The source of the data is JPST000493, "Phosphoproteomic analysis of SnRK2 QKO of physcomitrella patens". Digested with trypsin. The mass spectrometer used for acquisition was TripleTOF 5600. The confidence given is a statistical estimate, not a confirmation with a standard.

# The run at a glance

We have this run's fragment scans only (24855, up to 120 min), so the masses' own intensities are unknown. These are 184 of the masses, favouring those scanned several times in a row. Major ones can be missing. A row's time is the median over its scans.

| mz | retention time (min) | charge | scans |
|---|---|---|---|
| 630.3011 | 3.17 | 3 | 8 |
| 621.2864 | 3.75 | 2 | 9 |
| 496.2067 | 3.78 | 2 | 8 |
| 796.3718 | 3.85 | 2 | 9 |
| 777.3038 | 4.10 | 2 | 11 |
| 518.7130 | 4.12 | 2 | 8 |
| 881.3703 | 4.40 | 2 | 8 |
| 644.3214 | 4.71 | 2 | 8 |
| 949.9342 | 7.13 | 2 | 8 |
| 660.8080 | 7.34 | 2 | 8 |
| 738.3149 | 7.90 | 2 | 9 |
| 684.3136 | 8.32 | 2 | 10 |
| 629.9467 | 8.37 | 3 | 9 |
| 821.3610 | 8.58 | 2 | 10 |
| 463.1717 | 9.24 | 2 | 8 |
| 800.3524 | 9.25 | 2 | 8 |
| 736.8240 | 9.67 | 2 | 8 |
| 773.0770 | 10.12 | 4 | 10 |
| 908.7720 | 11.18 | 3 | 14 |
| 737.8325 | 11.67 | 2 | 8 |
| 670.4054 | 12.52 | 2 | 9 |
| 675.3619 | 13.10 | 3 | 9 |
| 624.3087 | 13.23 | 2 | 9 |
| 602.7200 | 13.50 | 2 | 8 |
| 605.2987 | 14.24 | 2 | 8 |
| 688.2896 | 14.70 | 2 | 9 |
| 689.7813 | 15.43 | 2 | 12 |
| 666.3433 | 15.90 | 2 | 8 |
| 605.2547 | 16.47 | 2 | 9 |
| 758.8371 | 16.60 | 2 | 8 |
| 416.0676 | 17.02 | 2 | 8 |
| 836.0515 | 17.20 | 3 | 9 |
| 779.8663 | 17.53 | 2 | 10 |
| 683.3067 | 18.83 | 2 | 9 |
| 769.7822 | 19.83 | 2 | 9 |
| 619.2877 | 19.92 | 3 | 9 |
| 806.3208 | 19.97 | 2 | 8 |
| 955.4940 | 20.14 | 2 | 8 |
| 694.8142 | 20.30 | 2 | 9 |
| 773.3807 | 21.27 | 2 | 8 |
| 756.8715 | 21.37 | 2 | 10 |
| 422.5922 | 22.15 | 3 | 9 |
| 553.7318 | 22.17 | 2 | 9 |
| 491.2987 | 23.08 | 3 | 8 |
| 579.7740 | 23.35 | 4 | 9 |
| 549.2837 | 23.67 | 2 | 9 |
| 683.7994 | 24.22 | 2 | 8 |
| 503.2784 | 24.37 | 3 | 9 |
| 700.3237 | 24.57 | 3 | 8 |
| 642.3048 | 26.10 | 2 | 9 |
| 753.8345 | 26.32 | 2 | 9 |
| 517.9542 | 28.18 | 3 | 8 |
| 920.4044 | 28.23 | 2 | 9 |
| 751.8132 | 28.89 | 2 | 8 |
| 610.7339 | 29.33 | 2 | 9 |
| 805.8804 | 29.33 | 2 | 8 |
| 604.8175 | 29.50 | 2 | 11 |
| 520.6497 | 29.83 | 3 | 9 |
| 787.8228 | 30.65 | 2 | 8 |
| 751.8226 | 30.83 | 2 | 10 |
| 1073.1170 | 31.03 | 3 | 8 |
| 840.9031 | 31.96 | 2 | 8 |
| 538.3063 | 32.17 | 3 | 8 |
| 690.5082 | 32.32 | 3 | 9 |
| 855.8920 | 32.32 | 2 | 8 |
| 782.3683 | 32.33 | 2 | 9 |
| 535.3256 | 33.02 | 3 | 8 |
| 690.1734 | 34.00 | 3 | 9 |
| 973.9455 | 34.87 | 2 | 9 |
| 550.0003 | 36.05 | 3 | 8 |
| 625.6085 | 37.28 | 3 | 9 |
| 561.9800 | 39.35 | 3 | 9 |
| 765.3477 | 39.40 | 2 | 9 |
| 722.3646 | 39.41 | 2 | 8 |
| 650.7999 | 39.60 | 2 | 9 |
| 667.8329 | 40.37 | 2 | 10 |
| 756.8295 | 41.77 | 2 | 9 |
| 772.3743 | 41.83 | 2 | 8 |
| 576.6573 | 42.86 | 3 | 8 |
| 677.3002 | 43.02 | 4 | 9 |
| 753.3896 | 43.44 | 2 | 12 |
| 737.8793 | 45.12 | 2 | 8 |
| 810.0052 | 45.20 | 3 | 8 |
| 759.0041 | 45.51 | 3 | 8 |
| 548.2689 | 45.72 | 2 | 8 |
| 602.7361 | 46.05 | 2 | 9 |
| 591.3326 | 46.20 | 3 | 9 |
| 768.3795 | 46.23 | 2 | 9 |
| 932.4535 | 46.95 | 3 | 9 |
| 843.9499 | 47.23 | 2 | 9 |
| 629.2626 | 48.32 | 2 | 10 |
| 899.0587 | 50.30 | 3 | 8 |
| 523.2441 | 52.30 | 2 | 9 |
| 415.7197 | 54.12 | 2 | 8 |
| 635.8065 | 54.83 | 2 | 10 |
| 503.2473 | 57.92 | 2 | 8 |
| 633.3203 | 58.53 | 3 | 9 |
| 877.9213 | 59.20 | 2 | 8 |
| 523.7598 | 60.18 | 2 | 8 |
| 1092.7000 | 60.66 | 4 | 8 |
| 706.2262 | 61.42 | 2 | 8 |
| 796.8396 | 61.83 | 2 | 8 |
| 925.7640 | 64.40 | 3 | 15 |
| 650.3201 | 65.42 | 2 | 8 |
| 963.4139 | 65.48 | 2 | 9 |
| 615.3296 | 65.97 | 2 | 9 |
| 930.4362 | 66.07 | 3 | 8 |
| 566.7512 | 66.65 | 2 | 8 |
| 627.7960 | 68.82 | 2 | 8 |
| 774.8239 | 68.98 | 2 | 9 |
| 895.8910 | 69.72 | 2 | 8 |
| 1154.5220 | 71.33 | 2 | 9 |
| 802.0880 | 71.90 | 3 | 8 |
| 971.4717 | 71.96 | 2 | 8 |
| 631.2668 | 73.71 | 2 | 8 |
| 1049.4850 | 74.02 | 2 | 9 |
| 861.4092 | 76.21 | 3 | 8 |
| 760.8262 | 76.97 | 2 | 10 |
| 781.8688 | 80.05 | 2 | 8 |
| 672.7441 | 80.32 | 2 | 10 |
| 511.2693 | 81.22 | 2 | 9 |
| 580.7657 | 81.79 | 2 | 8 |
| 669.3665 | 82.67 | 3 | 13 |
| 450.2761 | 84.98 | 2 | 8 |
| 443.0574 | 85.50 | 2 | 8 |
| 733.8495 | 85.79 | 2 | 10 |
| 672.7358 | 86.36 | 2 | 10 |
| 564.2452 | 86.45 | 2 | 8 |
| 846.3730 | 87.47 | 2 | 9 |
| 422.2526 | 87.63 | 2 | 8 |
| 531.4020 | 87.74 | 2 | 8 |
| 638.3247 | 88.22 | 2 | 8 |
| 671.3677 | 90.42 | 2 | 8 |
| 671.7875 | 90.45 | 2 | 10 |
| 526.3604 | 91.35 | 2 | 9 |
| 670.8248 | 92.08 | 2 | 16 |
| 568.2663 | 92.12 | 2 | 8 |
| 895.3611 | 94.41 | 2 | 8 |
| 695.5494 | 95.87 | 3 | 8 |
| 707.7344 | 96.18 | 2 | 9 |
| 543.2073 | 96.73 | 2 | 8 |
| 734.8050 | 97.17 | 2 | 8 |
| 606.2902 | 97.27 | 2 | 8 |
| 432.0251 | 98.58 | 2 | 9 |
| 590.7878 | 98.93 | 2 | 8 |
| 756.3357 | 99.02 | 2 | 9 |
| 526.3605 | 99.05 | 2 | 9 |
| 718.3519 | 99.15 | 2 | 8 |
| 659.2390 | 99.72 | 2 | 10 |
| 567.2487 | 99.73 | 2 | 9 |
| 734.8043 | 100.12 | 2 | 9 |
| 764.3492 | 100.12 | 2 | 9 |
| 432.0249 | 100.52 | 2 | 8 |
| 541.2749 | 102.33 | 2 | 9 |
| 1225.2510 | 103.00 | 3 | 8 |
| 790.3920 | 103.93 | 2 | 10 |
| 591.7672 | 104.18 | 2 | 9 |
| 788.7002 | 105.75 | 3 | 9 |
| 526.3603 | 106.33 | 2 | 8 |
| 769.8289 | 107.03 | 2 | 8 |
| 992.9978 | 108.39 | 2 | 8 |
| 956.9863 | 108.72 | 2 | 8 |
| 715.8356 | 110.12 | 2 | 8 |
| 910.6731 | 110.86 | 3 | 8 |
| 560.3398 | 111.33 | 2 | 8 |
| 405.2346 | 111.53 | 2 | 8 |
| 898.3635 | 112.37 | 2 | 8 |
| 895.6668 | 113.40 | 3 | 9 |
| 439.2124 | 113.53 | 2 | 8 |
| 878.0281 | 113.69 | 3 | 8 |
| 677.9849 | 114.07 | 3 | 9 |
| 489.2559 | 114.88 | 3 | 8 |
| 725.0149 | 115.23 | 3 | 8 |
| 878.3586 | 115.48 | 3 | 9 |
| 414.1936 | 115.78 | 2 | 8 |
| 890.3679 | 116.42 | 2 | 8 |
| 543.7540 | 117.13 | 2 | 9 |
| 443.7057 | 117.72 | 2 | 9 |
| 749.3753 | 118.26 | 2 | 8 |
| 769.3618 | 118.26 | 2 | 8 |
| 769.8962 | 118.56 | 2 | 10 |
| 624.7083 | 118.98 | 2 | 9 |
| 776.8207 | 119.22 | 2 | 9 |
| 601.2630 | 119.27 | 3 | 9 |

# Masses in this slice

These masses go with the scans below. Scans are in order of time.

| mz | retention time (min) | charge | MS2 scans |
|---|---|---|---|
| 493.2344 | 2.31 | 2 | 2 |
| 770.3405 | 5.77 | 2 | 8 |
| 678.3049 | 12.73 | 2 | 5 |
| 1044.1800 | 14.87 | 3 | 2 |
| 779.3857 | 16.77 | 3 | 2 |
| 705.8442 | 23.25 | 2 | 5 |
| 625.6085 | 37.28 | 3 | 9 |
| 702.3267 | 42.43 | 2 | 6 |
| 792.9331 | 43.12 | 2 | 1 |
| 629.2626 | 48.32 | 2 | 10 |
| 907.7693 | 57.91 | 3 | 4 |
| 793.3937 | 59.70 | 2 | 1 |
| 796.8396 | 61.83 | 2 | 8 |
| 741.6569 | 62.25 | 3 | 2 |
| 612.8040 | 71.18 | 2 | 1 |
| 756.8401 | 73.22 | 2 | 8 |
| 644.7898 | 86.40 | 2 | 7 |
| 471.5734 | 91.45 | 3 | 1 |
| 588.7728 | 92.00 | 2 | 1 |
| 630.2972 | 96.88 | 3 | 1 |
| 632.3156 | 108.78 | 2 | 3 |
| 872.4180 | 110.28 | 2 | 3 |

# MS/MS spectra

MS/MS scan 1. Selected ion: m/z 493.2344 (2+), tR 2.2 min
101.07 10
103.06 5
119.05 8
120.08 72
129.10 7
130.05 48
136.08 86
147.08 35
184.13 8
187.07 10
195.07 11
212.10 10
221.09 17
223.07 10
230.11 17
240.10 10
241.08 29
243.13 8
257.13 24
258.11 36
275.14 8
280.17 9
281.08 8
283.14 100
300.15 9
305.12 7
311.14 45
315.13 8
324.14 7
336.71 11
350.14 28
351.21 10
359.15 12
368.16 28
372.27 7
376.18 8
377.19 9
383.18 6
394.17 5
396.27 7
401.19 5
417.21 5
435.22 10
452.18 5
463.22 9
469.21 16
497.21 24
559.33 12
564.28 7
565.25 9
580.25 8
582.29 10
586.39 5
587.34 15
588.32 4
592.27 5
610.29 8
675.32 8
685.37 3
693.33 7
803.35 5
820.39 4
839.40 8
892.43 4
Ions assigned: y1 +Q at 147.08; y2 +Q at 275.14; y3 +T at 376.18; y6 +GEI at 675.32; b2 +FY at 311.14; b3 +G at 368.16; b4 +E at 497.21; b5 +I at 610.29; b7 +TQ at 839.40; y1-17 at 130.05; y2-18 at 257.13; y2-17 at 258.11; y3-17 at 359.15; y7-18 at 820.39; b5-18 at 592.27; b6-18 at 693.33; a2 at 283.14; a4 at 469.21; a5 at 582.29; internal GE at 187.07; internal YG at 221.09; internal EI at 243.13; internal GEI at 300.15; internal YGE at 350.14; internal YGEI at 463.22; immonium Q at 101.07; immonium F at 120.08; immonium Y at 136.08
Call: FYGEITQQ
Conf.: 99%

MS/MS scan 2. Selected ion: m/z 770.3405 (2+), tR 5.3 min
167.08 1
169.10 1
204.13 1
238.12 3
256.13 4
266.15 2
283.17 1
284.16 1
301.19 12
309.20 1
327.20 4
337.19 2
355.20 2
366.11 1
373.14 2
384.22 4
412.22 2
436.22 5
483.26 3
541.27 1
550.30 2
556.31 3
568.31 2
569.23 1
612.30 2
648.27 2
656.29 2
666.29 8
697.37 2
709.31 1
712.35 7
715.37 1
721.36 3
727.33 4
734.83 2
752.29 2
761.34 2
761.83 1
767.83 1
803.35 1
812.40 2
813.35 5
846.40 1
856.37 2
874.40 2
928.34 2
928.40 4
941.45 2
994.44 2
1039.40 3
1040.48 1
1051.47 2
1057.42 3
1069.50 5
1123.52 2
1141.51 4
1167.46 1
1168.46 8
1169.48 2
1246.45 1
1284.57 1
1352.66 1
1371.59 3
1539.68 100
Ions assigned: y2 +GK at 204.13; y3 +P at 301.19; y5 +ST[Phospho] at 569.23; y6 +P at 666.29; y7 +F at 813.35; y8 +D at 928.40; y9 +E at 1057.42; y11 +VQ at 1284.57; y12 +S at 1371.59; y13(2+) +P at 734.83; b2 +AP at 169.10; b3 +S at 256.13; b4 +V at 355.20; b5 +Q at 483.26; b6 +E at 612.30; b7 +D at 727.33; b8 +F at 874.40; y3-17 at 284.16; y4-98 at 384.22; y6-98 at 568.31; y6-18 at 648.27; y7-98 at 715.37; y9-18 at 1039.40; y10-18 at 1167.46; y10-17 at 1168.46; b3-18 at 238.12; b4-18 at 337.19; b7-18 at 709.31; b8-18 at 856.37; b10-18 at 1040.48; b11-98 at 1141.51; a4 at 327.20; a8 at 846.40; parent-98(2+) at 721.36; parent-18(2+) at 761.34; parent-17(2+) at 761.83; parent at 1539.68; internal PST[Phospho] at 366.11; internal QED at 373.14; internal PSVQ at 412.22; internal PSVQE at 541.27; internal PSVQED at 656.29
Call: APSVQEDFPST[Phospho]PGK
Conf.: 80%
Runners-up: APSVQEDFPS[Phospho]TPGK 15%
The doubt is over which residue is modified.

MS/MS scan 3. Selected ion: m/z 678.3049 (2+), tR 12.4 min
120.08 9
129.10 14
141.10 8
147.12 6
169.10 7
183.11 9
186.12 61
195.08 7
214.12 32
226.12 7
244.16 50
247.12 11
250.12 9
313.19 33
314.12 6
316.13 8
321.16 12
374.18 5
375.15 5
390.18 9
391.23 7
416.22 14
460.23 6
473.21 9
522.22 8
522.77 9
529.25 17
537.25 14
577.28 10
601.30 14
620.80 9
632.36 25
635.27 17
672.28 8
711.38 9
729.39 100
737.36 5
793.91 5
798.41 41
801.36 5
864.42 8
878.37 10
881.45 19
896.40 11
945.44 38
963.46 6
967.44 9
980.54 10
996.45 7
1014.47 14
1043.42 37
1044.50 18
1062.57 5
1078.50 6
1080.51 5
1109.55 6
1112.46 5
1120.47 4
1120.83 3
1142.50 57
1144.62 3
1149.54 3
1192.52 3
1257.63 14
Ions assigned: y2 +PK at 244.16; y3 +F at 391.23; y7 at 729.39; y8 +S[Phospho] at 896.40; y9 +M[Oxidation] at 1043.42; y9(2+) at 522.22; y10 +V at 1142.50; b2 +NV at 214.12; b3 +V at 313.19; b10 at 1112.46; y7-18 at 711.38; y8-98 at 798.41; y8-18 at 878.37; y9-98 at 945.44; y10-64 at 1078.50; y10-98(2+) at 522.77; b5-98 at 529.25; b10-98 at 1014.47; a2 at 186.12; immonium F at 120.08
Call: NVVM[Oxidation]S[Phospho]PPGSFPK
Conf.: 99%

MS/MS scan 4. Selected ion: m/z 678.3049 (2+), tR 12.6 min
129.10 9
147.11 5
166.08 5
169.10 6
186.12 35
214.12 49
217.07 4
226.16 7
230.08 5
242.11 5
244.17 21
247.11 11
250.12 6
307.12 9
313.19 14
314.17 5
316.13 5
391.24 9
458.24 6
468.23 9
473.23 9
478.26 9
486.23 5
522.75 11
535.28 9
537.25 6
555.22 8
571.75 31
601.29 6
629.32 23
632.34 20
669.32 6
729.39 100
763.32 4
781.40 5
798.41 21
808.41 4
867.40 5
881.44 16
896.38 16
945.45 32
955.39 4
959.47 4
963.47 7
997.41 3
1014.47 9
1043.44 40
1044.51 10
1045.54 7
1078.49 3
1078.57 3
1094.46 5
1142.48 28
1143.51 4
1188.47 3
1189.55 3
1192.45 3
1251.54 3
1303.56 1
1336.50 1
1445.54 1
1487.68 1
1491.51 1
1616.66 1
The same precursor as scan 3 and at about the same time. Recurring here: that scan's b2, b3, y2, y3, y7, y8, y9 and y10.
Ions assigned: y1 +K at 147.11; y2 +P at 244.17; y3 +F at 391.24; y4 +S at 478.26; y6 +PG at 632.34; y7 +P at 729.39; y8 +S[Phospho] at 896.38; y9 +M[Oxidation] at 1043.44; y10 +V at 1142.48; y10(2+) at 571.75; b2 +NV at 214.12; b3 +V at 313.19; y8-98 at 798.41; y9-98 at 945.45; y9-98(2+) at 473.23; y10-98 at 1044.51; y10-64 at 1078.49; b9-98 at 867.40; b10-98 at 1014.47; a2 at 186.12; parent-98(2+) at 629.32; internal PGS at 242.11; internal VM[Oxidation] at 247.11
Call: NVVM[Oxidation]S[Phospho]PPGSFPK
Conf.: 99%

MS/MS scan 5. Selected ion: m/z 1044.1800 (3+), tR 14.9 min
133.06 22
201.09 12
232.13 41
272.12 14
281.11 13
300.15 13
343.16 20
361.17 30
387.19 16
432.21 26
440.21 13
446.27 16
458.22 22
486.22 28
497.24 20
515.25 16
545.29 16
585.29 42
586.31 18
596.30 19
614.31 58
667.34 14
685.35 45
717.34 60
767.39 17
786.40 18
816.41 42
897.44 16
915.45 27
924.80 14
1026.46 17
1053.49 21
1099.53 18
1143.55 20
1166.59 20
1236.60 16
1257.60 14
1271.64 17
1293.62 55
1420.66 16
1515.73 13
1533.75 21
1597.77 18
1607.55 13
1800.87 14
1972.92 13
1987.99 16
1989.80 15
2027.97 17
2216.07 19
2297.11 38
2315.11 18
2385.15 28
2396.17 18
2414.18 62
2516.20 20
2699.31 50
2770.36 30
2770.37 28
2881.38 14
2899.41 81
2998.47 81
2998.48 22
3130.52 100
Ions assigned: y1 +N at 133.06; y2 +V at 232.13; y3 +E at 361.17; y4 +A at 432.21; y5 +L at 545.29; y7 +GD at 717.34; y8 +V at 816.41; y16 at 1597.77; y19 +NYI at 1987.99; b4 at 387.19; b5 +A at 458.22; b6 +G at 515.25; b7 +V at 614.31; b8 +A at 685.35; b9 +T at 786.40; b10 +E at 915.45; b12 +EV at 1143.55; b13 +N at 1257.60; b14 +Y at 1420.66; b15 +I at 1533.75; b20 at 2027.97; b22 +ST at 2216.07; b23 +V at 2315.11; b24 +V at 2414.18; b26(2+) +GD at 1293.62; b27 +L at 2699.31; b28 +A at 2770.36; b29 +E at 2899.41; b30 +V at 2998.47; y3-18 at 343.16; b5-18 at 440.21; b6-18 at 497.24; b7-18 at 596.30; b8-18 at 667.34; b10-18 at 897.44; b11-18 at 1026.46; b15-18 at 1515.73; b22-18(2+) at 1099.53; b23-18 at 2297.11; b24-18 at 2396.17; b29-18 at 2881.38; parent at 3130.52; internal AE at 201.09; internal VGD at 272.12; internal LAD at 300.15
Call: SLADAGVATEEVNYINAHATSTVVGDLAEVN
Conf.: 99%

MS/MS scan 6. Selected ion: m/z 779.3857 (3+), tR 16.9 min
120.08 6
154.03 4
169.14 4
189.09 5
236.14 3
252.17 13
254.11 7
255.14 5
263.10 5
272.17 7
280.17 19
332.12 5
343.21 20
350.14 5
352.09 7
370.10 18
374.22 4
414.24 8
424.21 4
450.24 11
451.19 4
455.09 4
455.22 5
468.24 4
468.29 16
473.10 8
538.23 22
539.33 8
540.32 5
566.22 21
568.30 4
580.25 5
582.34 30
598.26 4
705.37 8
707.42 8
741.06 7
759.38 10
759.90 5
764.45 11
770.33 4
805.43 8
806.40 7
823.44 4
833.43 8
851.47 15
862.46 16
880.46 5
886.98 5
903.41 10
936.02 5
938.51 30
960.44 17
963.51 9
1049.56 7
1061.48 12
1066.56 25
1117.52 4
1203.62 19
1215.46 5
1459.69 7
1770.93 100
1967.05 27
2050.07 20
Ions assigned: y2 +PR at 272.17; y4 +PV at 468.29; y5 +A at 539.33; y7 +PA at 707.42; y8 +G at 764.45; y9 +S at 851.47; y10 +S at 938.51; y11 +Q at 1066.56; y12 +H at 1203.62; y15(2+) +SNL at 759.38; y18 +PGV at 1770.93; y20 +PV at 1967.05; b3 +STT[Phospho] at 370.10; b5 +PV at 566.22; y2-17 at 255.14; y8-17(2+) at 374.22; y11-17 at 1049.56; y21-98 at 2050.07; b3-18 at 352.09; b5-98 at 468.24; a5 at 538.23
Call: STT[Phospho]PVPGVSNLHQSSGPAAPVPR
Conf.: 55%
Runners-up: S[Phospho]TTPVPGVSNLHQSSGPAAPVPR 35%; ST[Phospho]TPVPGVSNLHQSSGPAAPVPR 5%
The doubt is over which residue is modified.

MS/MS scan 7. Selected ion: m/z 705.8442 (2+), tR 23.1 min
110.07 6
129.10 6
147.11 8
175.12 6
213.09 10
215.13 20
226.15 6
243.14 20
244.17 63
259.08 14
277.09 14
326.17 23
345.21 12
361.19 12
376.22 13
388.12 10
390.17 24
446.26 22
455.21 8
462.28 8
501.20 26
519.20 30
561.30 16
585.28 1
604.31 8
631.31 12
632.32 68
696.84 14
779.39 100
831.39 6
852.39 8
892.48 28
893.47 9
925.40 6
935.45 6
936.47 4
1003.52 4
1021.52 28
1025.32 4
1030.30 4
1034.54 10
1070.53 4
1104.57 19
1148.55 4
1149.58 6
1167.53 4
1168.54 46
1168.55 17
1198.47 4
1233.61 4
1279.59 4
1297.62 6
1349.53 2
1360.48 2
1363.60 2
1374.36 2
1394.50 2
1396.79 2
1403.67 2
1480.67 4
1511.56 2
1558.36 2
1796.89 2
Ions assigned: y1 +K at 147.11; y2 +P at 244.17; y3 +T at 345.21; y4 +T at 446.26; y6 +AD at 632.32; y7 +F at 779.39; y8 +L at 892.48; y9 +E at 1021.52; y10 +M[Oxidation] at 1168.55; y11 +E at 1297.62; b2 +IE at 243.14; b3 +M[Oxidation] at 390.17; b4 +E at 519.20; b10 at 1167.53; y1-18 at 129.10; y9-18 at 1003.52; y11-64 at 1233.61; y11-18 at 1279.59; b4-18 at 501.20; parent-18(2+) at 696.84; internal EM[Oxidation]-18 at 259.08; internal EM[Oxidation] at 277.09
Call: IEM[Oxidation]ELFADTTPK
Conf.: 99%

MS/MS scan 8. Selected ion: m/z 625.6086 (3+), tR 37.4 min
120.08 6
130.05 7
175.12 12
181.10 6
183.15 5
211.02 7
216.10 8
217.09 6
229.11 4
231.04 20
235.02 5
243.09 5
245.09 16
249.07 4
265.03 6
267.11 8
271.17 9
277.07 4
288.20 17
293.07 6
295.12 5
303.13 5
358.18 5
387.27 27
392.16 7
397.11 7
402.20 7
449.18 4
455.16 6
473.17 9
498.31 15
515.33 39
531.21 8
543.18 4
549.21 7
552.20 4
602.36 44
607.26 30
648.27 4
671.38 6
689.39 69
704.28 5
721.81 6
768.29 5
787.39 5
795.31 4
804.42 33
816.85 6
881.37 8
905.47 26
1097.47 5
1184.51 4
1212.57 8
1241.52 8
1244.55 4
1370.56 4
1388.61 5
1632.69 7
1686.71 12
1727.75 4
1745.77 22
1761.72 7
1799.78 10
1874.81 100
Ions assigned: y1 +R at 175.12; y2 +L at 288.20; y3 +V at 387.27; y4 +Q at 515.33; y5 +S at 602.36; y6 +S at 689.39; y7 +D at 804.42; y8 +T at 905.47; y10 +GC[Glutathione] at 1370.56; y13 +PM[Oxidation]F at 1761.72; y13(2+) at 881.37; b3 +LPM[Oxidation] at 358.18; y2-17 at 271.17; y4-17 at 498.31; y6-18 at 671.38; y7-17 at 787.39; y9-18(2+) at 648.27; a2 at 183.15; parent at 1874.81; internal SQ at 216.10; internal PM[Oxidation] at 245.09; internal SSQ at 303.13; internal PM[Oxidation]F at 392.16; internal SSQV at 402.20; internal PM[Oxidation]FG at 449.18; immonium F at 120.08
Call: LPM[Oxidation]FGC[Glutathione]TDSSQVLR
Conf.: 85%

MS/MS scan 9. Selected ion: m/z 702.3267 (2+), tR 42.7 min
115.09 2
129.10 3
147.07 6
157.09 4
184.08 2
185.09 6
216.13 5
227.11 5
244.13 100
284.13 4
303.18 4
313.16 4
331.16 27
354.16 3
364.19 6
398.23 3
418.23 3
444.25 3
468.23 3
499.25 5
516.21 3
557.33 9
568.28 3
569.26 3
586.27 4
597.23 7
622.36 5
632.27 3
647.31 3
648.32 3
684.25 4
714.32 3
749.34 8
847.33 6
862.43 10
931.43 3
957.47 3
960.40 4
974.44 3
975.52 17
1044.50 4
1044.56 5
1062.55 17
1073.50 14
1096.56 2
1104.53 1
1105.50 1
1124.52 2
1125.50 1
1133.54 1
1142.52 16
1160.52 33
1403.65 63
Ions assigned: y2 +PQ at 244.13; y3 +S at 331.16; y4 +L at 444.25; y5 +L at 557.33; b2 +SK at 216.13; b5 +S[Phospho]DV at 597.23; b6 +S at 684.25; b7 +Y at 847.33; b8 +L at 960.40; b9 +L at 1073.50; b10 +S at 1160.52; y2-17 at 227.11; y3-18 at 313.16; b5-98 at 499.25; b6-98 at 586.27; b7-98 at 749.34; b8-98 at 862.43; b9-98 at 975.52; b10-98 at 1062.55; b10-18 at 1142.52; parent at 1403.65; internal SP at 185.09
Call: SKS[Phospho]DVSYLLSPQ
Conf.: 95%

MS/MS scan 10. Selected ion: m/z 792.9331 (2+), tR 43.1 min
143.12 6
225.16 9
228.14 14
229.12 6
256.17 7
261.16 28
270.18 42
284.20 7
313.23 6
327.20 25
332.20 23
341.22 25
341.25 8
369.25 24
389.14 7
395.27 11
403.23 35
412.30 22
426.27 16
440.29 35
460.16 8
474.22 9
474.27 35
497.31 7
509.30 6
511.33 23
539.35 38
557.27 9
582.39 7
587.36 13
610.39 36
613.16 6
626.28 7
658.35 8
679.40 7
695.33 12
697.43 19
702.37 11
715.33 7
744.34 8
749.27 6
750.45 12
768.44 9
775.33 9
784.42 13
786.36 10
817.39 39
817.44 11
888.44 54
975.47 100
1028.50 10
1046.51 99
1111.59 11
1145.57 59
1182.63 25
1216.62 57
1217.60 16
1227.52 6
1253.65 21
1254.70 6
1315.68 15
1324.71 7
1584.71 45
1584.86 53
Ions assigned: y2 +NK at 261.16; y3 +A at 332.20; y4 +A at 403.23; y5 +A at 474.27; y6 +I at 587.36; y7 +D at 702.37; y8 +D at 817.39; y9 +A at 888.44; y10 +S at 975.47; y11 +A at 1046.51; y12 +V at 1145.57; y13 +A at 1216.62; y14 +V at 1315.68; y14(2+) at 658.35; b3 +GVI at 270.18; b4 +V at 369.25; b5 +A at 440.29; b6 +V at 539.35; b7 +A at 610.39; b8 +S at 697.43; b12 at 1111.59; b13 +A at 1182.63; b14 +A at 1253.65; b15 +A at 1324.71; y11-18 at 1028.50; b9-18 at 750.45; a4 at 341.25; parent-17(2+) at 784.42; parent at 1584.86; internal DI at 229.12; internal IAA at 256.17; internal IAAA at 327.20; internal VAVA at 341.22
Call: GVIVAVASADDIAAANK
Conf.: 99%

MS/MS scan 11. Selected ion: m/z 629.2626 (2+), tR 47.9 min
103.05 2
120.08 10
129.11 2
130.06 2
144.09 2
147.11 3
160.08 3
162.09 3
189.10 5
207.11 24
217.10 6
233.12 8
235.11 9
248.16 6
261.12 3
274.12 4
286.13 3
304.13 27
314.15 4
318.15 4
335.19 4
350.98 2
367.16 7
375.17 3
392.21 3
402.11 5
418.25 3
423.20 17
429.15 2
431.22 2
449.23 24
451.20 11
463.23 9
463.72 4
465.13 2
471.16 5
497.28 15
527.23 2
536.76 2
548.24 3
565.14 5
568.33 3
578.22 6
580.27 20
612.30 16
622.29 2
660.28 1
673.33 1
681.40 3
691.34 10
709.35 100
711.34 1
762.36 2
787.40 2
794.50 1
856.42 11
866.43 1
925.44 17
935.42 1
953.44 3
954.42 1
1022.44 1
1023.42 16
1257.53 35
Ions assigned: y1 +K at 147.11; y2 +T at 248.16; y3 +S at 335.19; y4 +G at 392.21; y5 +G at 449.23; y6 +Y at 612.30; y7 +P at 709.35; y8 +F at 856.42; y9 +S[Phospho] at 1023.42; b2 +SF at 235.11; b3 +S[Phospho] at 402.11; y5-18 at 431.22; y7-18 at 691.34; y9-98 at 925.44; y9-98(2+) at 463.23; y10-98(2+) at 536.76; b2-18 at 217.10; b3-98 at 304.13; b4-98 at 451.20; b5-98 at 548.24; a2 at 207.11; parent-98(2+) at 580.27; internal PY at 261.12; immonium F at 120.08
Call: SFS[Phospho]FPYGGSTK
Conf.: 99%

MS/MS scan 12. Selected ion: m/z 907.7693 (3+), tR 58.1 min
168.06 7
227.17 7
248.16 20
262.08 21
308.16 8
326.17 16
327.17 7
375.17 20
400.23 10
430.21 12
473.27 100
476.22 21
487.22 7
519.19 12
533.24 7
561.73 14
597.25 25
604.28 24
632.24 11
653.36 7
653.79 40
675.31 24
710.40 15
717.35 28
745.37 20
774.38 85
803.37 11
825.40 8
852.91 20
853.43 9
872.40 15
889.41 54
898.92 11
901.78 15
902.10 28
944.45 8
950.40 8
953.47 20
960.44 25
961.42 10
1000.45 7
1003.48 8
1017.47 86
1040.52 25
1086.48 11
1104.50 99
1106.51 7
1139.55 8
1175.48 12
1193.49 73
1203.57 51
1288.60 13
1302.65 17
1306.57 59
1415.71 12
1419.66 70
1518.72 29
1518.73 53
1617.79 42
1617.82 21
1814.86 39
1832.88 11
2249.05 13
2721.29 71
Ions assigned: y2 +TK at 248.16; y4 +PQ at 473.27; y6 +PM[Oxidation] at 717.35; y7 +G at 774.38; y8 +D at 889.41; y9 +A at 960.44; y10 +G at 1017.47; y11 +S at 1104.50; y12 +V at 1203.57; y13 +V at 1302.65; y14 +L at 1415.71; b9 at 950.40; b12 +DGA at 1193.49; b13 +I at 1306.57; b14 +L at 1419.66; b15 +V at 1518.73; b16 +V at 1617.79; b19 +SGA at 1832.88; b23 at 2249.05; y6-64 at 653.36; y10-17 at 1000.45; y11-18 at 1086.48; b12-18 at 1175.48; b19-18 at 1814.86; parent-18(3+) at 901.78; parent-17(3+) at 902.10; parent at 2721.29; internal IL at 227.17; internal PQT at 327.17
Call: NMITGAAQM[Dioxidation]DGAILVVSGADGPM[Oxidation]PQTK
Conf.: 45%
Runners-up: NM[Dioxidation]ITGAAQMDGAILVVSGADGPM[Oxidation]PQTK 35%
The doubt is over which residue is modified.

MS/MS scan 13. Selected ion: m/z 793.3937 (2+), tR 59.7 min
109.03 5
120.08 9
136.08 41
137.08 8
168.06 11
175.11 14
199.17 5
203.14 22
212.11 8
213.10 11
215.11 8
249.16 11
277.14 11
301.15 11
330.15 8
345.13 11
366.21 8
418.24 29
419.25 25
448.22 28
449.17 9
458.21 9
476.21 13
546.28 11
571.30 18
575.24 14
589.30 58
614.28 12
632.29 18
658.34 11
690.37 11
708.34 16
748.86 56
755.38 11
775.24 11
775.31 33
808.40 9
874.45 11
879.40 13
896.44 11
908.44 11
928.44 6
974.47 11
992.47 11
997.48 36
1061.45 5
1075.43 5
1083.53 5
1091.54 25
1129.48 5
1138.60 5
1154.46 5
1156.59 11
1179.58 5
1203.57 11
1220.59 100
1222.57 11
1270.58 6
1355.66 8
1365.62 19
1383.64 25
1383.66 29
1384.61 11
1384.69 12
Ions assigned: y2 +LA at 203.14; y3 +Y at 366.21; y8 at 896.44; y9 +T at 997.48; b5 at 476.21; b6 +I at 589.30; b10 at 992.47; b11 +V at 1091.54; b12 +E at 1220.59; b13 +Y at 1383.64; y8-17 at 879.40; b3-18 at 330.15; b5-18 at 458.21; b6-18 at 571.30; b10-18 at 974.47; b12-17 at 1203.57; b13-18 at 1365.62; a5 at 448.22; internal SNV at 301.15; immonium Y at 136.08
Call: ISM[Oxidation]AGITTSNVEYLA
Conf.: 99%

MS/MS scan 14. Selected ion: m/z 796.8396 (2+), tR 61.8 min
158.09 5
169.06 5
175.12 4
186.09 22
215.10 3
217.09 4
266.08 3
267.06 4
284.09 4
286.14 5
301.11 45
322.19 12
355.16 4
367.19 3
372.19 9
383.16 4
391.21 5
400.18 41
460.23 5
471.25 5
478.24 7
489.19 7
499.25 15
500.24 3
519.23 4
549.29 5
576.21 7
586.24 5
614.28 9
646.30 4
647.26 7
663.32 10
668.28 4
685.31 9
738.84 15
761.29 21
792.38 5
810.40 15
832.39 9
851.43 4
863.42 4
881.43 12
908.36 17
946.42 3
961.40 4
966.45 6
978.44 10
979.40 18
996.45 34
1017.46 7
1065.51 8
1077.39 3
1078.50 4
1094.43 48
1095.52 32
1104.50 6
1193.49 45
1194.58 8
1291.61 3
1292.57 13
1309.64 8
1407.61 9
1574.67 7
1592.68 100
Ions assigned: y1 +R at 175.12; y2 +F at 322.19; y3 +S[Phospho] at 489.19; y4 +S at 576.21; y5 +A at 647.26; y6 +N at 761.29; y7 +F at 908.36; y8 +A at 979.40; y9 +D at 1094.43; y10 +V at 1193.49; y11 +V at 1292.57; y12 +D at 1407.61; b2 +NA at 186.09; b3 +D at 301.11; b4 +V at 400.18; b5 +V at 499.25; b6 +D at 614.28; b7 +A at 685.31; b8 +F at 832.39; b9 +N at 946.42; b10 +A at 1017.46; b11 +S at 1104.50; y3-98 at 391.21; y4-98 at 478.24; y5-98 at 549.29; y6-98 at 663.32; y7-98 at 810.40; y8-98 at 881.43; y8-18 at 961.40; y9-98 at 996.45; y9-17 at 1077.39; y10-98 at 1095.52; y11-98 at 1194.58; b2-17 at 169.06; b3-17 at 284.09; b4-17 at 383.16; b7-17 at 668.28; a2 at 158.09; a4 at 372.19; parent at 1592.68; internal DV at 215.10; internal ADV at 286.14
Call: NADVVDAFNASS[Phospho]FR
Conf.: 98%

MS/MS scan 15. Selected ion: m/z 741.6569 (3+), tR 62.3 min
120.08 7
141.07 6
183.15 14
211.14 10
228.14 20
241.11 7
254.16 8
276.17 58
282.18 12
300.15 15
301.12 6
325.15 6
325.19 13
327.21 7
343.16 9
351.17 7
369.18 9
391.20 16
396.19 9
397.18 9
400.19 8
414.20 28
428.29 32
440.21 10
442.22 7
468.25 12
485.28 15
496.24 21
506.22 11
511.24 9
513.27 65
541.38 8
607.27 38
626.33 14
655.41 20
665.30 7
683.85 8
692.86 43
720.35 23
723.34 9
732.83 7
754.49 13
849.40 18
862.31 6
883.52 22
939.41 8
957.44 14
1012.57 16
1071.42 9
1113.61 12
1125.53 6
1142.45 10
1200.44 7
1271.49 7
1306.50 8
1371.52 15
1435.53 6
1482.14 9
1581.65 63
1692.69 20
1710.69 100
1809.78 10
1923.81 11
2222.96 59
Ions assigned: y12 at 1710.69; y13 +V at 1809.78; y14 +N at 1923.81; b3 +DAL at 300.15; b4 +N at 414.20; b5 +V at 513.27; y12-18 at 1692.69; b4-18 at 396.19; b5-17 at 496.24; parent at 2222.96
Call: DALNVSQAWRWS[Phospho]LPY[Phospho]EK
Conf.: 55%

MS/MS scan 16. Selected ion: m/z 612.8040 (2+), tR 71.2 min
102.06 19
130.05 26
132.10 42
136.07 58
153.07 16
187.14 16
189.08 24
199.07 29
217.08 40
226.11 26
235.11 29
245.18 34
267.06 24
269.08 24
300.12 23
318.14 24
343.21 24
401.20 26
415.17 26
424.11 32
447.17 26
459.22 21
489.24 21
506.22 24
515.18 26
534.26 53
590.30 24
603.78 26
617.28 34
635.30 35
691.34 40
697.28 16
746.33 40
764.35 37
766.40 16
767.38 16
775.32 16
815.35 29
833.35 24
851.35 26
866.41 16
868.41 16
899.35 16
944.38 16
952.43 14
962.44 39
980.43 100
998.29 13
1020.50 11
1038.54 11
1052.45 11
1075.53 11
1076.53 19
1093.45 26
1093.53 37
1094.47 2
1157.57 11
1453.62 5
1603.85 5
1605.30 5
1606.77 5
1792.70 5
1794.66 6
Ions assigned: y1 +L at 132.10; y2 +L at 245.18; y5 +ESE at 590.30; y6 +T at 691.34; b2 +YA at 235.11; b5 +EGL at 534.26; b6 +T at 635.30; b7 +E at 764.35; b9 +SE at 980.43; b7-18 at 746.33; b8-18 at 833.35; a9 at 952.43; internal EGLT at 401.20; internal TESE at 447.17
Call: YAEGLTESELL
Conf.: 99%

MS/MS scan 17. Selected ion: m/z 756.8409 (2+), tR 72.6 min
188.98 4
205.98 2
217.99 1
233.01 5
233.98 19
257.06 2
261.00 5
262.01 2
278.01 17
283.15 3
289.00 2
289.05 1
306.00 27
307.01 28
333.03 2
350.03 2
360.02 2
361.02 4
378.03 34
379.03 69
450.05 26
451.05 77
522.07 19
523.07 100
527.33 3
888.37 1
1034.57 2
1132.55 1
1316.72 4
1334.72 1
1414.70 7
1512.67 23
Ions assigned: y5 at 527.33; y11 at 1132.55; y11-98 at 1034.57; b3-98 at 283.15; b9-98 at 888.37; parent at 1512.67
Call: RGS[Phospho]PVANGS[Phospho]PIAAR
Conf.: 60%

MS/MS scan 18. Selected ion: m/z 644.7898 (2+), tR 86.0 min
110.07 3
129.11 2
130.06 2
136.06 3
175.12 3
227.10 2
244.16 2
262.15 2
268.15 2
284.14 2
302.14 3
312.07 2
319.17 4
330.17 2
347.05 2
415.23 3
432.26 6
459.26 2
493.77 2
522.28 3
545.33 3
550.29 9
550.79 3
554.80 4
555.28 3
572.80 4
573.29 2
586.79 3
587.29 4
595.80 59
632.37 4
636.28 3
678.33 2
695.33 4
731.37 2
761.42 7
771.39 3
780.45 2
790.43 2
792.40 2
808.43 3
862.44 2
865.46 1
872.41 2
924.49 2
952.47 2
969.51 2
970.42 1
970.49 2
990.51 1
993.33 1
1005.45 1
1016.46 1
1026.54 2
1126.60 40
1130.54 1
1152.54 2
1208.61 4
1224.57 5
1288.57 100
Ions assigned: y1 +R at 175.12; y2 +S at 262.15; y3 +G at 319.17; y4 +L at 432.26; y6 +SL at 632.37; y7 +E at 761.42; y8(2+) +R at 459.26; b8 at 970.42; y3-17 at 302.14; y4-17 at 415.23; y9-98(2+) at 493.77; y10-98(2+) at 522.28; parent-98(2+) at 595.80; parent-17(2+) at 636.28; parent at 1288.57
Call: M[Oxidation]GS[Phospho]RESLLGSR
Conf.: 99%

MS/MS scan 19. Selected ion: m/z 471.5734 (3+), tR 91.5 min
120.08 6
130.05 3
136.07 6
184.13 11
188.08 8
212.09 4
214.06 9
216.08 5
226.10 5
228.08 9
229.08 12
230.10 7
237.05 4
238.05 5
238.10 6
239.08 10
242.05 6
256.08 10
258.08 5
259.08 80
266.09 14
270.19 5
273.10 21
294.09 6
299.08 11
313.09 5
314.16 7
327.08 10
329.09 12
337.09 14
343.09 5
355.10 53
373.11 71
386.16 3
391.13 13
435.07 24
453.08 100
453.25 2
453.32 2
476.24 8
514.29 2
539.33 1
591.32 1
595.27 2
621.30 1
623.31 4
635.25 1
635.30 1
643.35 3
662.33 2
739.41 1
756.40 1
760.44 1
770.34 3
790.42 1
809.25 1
Ions assigned: y4 at 476.24; y5 +F at 623.31; b5 at 514.29; b6 +E at 643.35; b7 +F at 790.42; immonium F at 120.08
Call: KKGEAEFFEAEK
Conf.: 90%

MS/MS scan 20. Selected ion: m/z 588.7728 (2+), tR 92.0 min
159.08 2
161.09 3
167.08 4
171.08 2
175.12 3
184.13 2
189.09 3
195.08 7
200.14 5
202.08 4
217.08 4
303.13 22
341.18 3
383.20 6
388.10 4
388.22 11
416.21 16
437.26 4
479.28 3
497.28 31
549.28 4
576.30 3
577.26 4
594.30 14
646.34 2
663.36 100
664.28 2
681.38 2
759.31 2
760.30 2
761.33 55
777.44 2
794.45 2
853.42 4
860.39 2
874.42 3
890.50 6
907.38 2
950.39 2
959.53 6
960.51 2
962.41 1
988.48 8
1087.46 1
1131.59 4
Ions assigned: y1 +R at 175.12; y4 +PPQ at 497.28; y5 +S[Phospho] at 664.28; y6 +P at 761.33; y7 +I at 874.42; b2 +TS at 189.09; b3 +N at 303.13; b4 +I at 416.21; y3-17 at 383.20; y6-98 at 663.36; y8-98 at 890.50; b2-18 at 171.08; b7-18 at 759.31; b7-17 at 760.30; a2 at 161.09; internal SN at 202.08
Call: TSNIPS[Phospho]PPQR
Conf.: 99%

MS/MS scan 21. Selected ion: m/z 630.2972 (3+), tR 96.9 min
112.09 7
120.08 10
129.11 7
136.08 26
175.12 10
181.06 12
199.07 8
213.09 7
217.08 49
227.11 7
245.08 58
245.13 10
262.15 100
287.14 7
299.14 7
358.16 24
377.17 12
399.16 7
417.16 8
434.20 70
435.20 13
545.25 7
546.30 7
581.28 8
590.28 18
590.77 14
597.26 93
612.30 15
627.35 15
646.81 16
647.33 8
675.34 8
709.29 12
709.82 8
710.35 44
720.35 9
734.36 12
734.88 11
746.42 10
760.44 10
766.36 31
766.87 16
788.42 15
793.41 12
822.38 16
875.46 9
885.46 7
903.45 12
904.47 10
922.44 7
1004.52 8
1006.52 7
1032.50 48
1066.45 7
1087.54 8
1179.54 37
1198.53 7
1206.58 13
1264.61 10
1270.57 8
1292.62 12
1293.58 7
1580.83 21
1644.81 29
Ions assigned: y1 +R at 175.12; y2 +S at 262.15; y3 +D at 377.17; y4 +G at 434.20; y5 +Y at 597.26; y6 +L at 710.35; y11(2+) at 709.82; y12(2+) +I at 766.36; y13 +I at 1644.81; b2 +DE at 245.08; b3 +I at 358.16; b5 +IR at 627.35; b7 +FE at 903.45; b8 +E at 1032.50; b9 +M[Oxidation] at 1179.54; b9(2+) at 590.28; b10 +L at 1292.62; b10(2+) at 646.81; y2-17 at 245.13; y12-64(2+) at 734.36; b7-18 at 885.46; a2 at 217.08; a7 at 875.46; internal IRFE at 546.30; immonium R-17 at 112.09; immonium F at 120.08; immonium Y at 136.08
Call: DEIIRFEEM[Oxidation]LYGDSR
Conf.: 99%

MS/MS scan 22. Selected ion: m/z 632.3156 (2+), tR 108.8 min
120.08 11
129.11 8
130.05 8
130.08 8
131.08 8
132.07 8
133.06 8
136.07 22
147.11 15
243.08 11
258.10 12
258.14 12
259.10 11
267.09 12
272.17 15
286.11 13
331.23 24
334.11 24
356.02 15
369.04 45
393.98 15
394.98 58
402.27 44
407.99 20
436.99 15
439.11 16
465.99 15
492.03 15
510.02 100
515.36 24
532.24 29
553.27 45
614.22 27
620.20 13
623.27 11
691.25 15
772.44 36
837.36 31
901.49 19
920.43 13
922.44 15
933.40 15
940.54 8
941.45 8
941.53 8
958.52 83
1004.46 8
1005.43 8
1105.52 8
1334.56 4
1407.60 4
Ions assigned: y1 +K at 147.11; y3 +AL at 331.23; y4 +A at 402.27; y5 +I at 515.36; y7 +EQ at 772.44; y8 +E at 901.49; y9 +G at 958.52; y10(2+) +M[Oxidation] at 553.27; b9 at 933.40; a2 at 131.08
Call: SAM[Oxidation]GEEQIAALK
Conf.: 99%

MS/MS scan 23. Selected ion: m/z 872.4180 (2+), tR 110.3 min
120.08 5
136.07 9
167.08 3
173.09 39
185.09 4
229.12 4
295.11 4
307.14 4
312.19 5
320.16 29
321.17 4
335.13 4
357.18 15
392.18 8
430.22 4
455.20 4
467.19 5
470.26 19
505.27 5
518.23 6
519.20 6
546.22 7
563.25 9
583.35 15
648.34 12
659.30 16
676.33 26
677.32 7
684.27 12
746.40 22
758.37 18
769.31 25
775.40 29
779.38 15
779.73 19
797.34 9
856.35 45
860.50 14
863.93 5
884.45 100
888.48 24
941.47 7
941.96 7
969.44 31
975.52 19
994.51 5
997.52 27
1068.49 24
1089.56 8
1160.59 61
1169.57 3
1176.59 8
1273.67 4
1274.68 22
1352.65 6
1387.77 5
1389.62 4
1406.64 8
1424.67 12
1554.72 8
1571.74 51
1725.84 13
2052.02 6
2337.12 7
Ions assigned: -
Call: unassigned

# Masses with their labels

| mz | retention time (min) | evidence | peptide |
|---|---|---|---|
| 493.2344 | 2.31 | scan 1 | FYGEITQQ |
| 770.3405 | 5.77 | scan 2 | APSVQEDFPST[Phospho]PGK (site uncertain) |
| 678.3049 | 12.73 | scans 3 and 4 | NVVM[Oxidation]S[Phospho]PPGSFPK |
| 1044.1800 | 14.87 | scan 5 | SLADAGVATEEVNYINAHATSTVVGDLAEVN |
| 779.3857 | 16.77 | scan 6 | STT[Phospho]PVPGVSNLHQSSGPAAPVPR (site uncertain) |
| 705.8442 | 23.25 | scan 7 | IEM[Oxidation]ELFADTTPK |
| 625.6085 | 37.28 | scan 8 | LPM[Oxidation]FGC[Glutathione]TDSSQVLR |
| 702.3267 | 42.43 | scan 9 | SKS[Phospho]DVSYLLSPQ |
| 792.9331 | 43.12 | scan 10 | GVIVAVASADDIAAANK |
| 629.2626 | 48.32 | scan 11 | SFS[Phospho]FPYGGSTK |
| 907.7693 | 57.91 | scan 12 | NMITGAAQM[Dioxidation]DGAILVVSGADGPM[Oxidation]PQTK (site uncertain) |
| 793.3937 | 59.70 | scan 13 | ISM[Oxidation]AGITTSNVEYLA |
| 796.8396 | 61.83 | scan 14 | NADVVDAFNASS[Phospho]FR |
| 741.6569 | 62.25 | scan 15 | DALNVSQAWRWS[Phospho]LPY[Phospho]EK (uncertain) |
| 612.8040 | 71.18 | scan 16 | YAEGLTESELL |
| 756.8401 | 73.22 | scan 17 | RGS[Phospho]PVANGS[Phospho]PIAAR (uncertain) |
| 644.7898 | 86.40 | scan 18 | M[Oxidation]GS[Phospho]RESLLGSR |
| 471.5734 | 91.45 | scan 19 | KKGEAEFFEAEK |
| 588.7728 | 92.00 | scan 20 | TSNIPS[Phospho]PPQR |
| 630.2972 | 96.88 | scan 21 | DEIIRFEEM[Oxidation]LYGDSR |
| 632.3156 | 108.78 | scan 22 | SAM[Oxidation]GEEQIAALK |
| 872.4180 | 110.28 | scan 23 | unlabelled |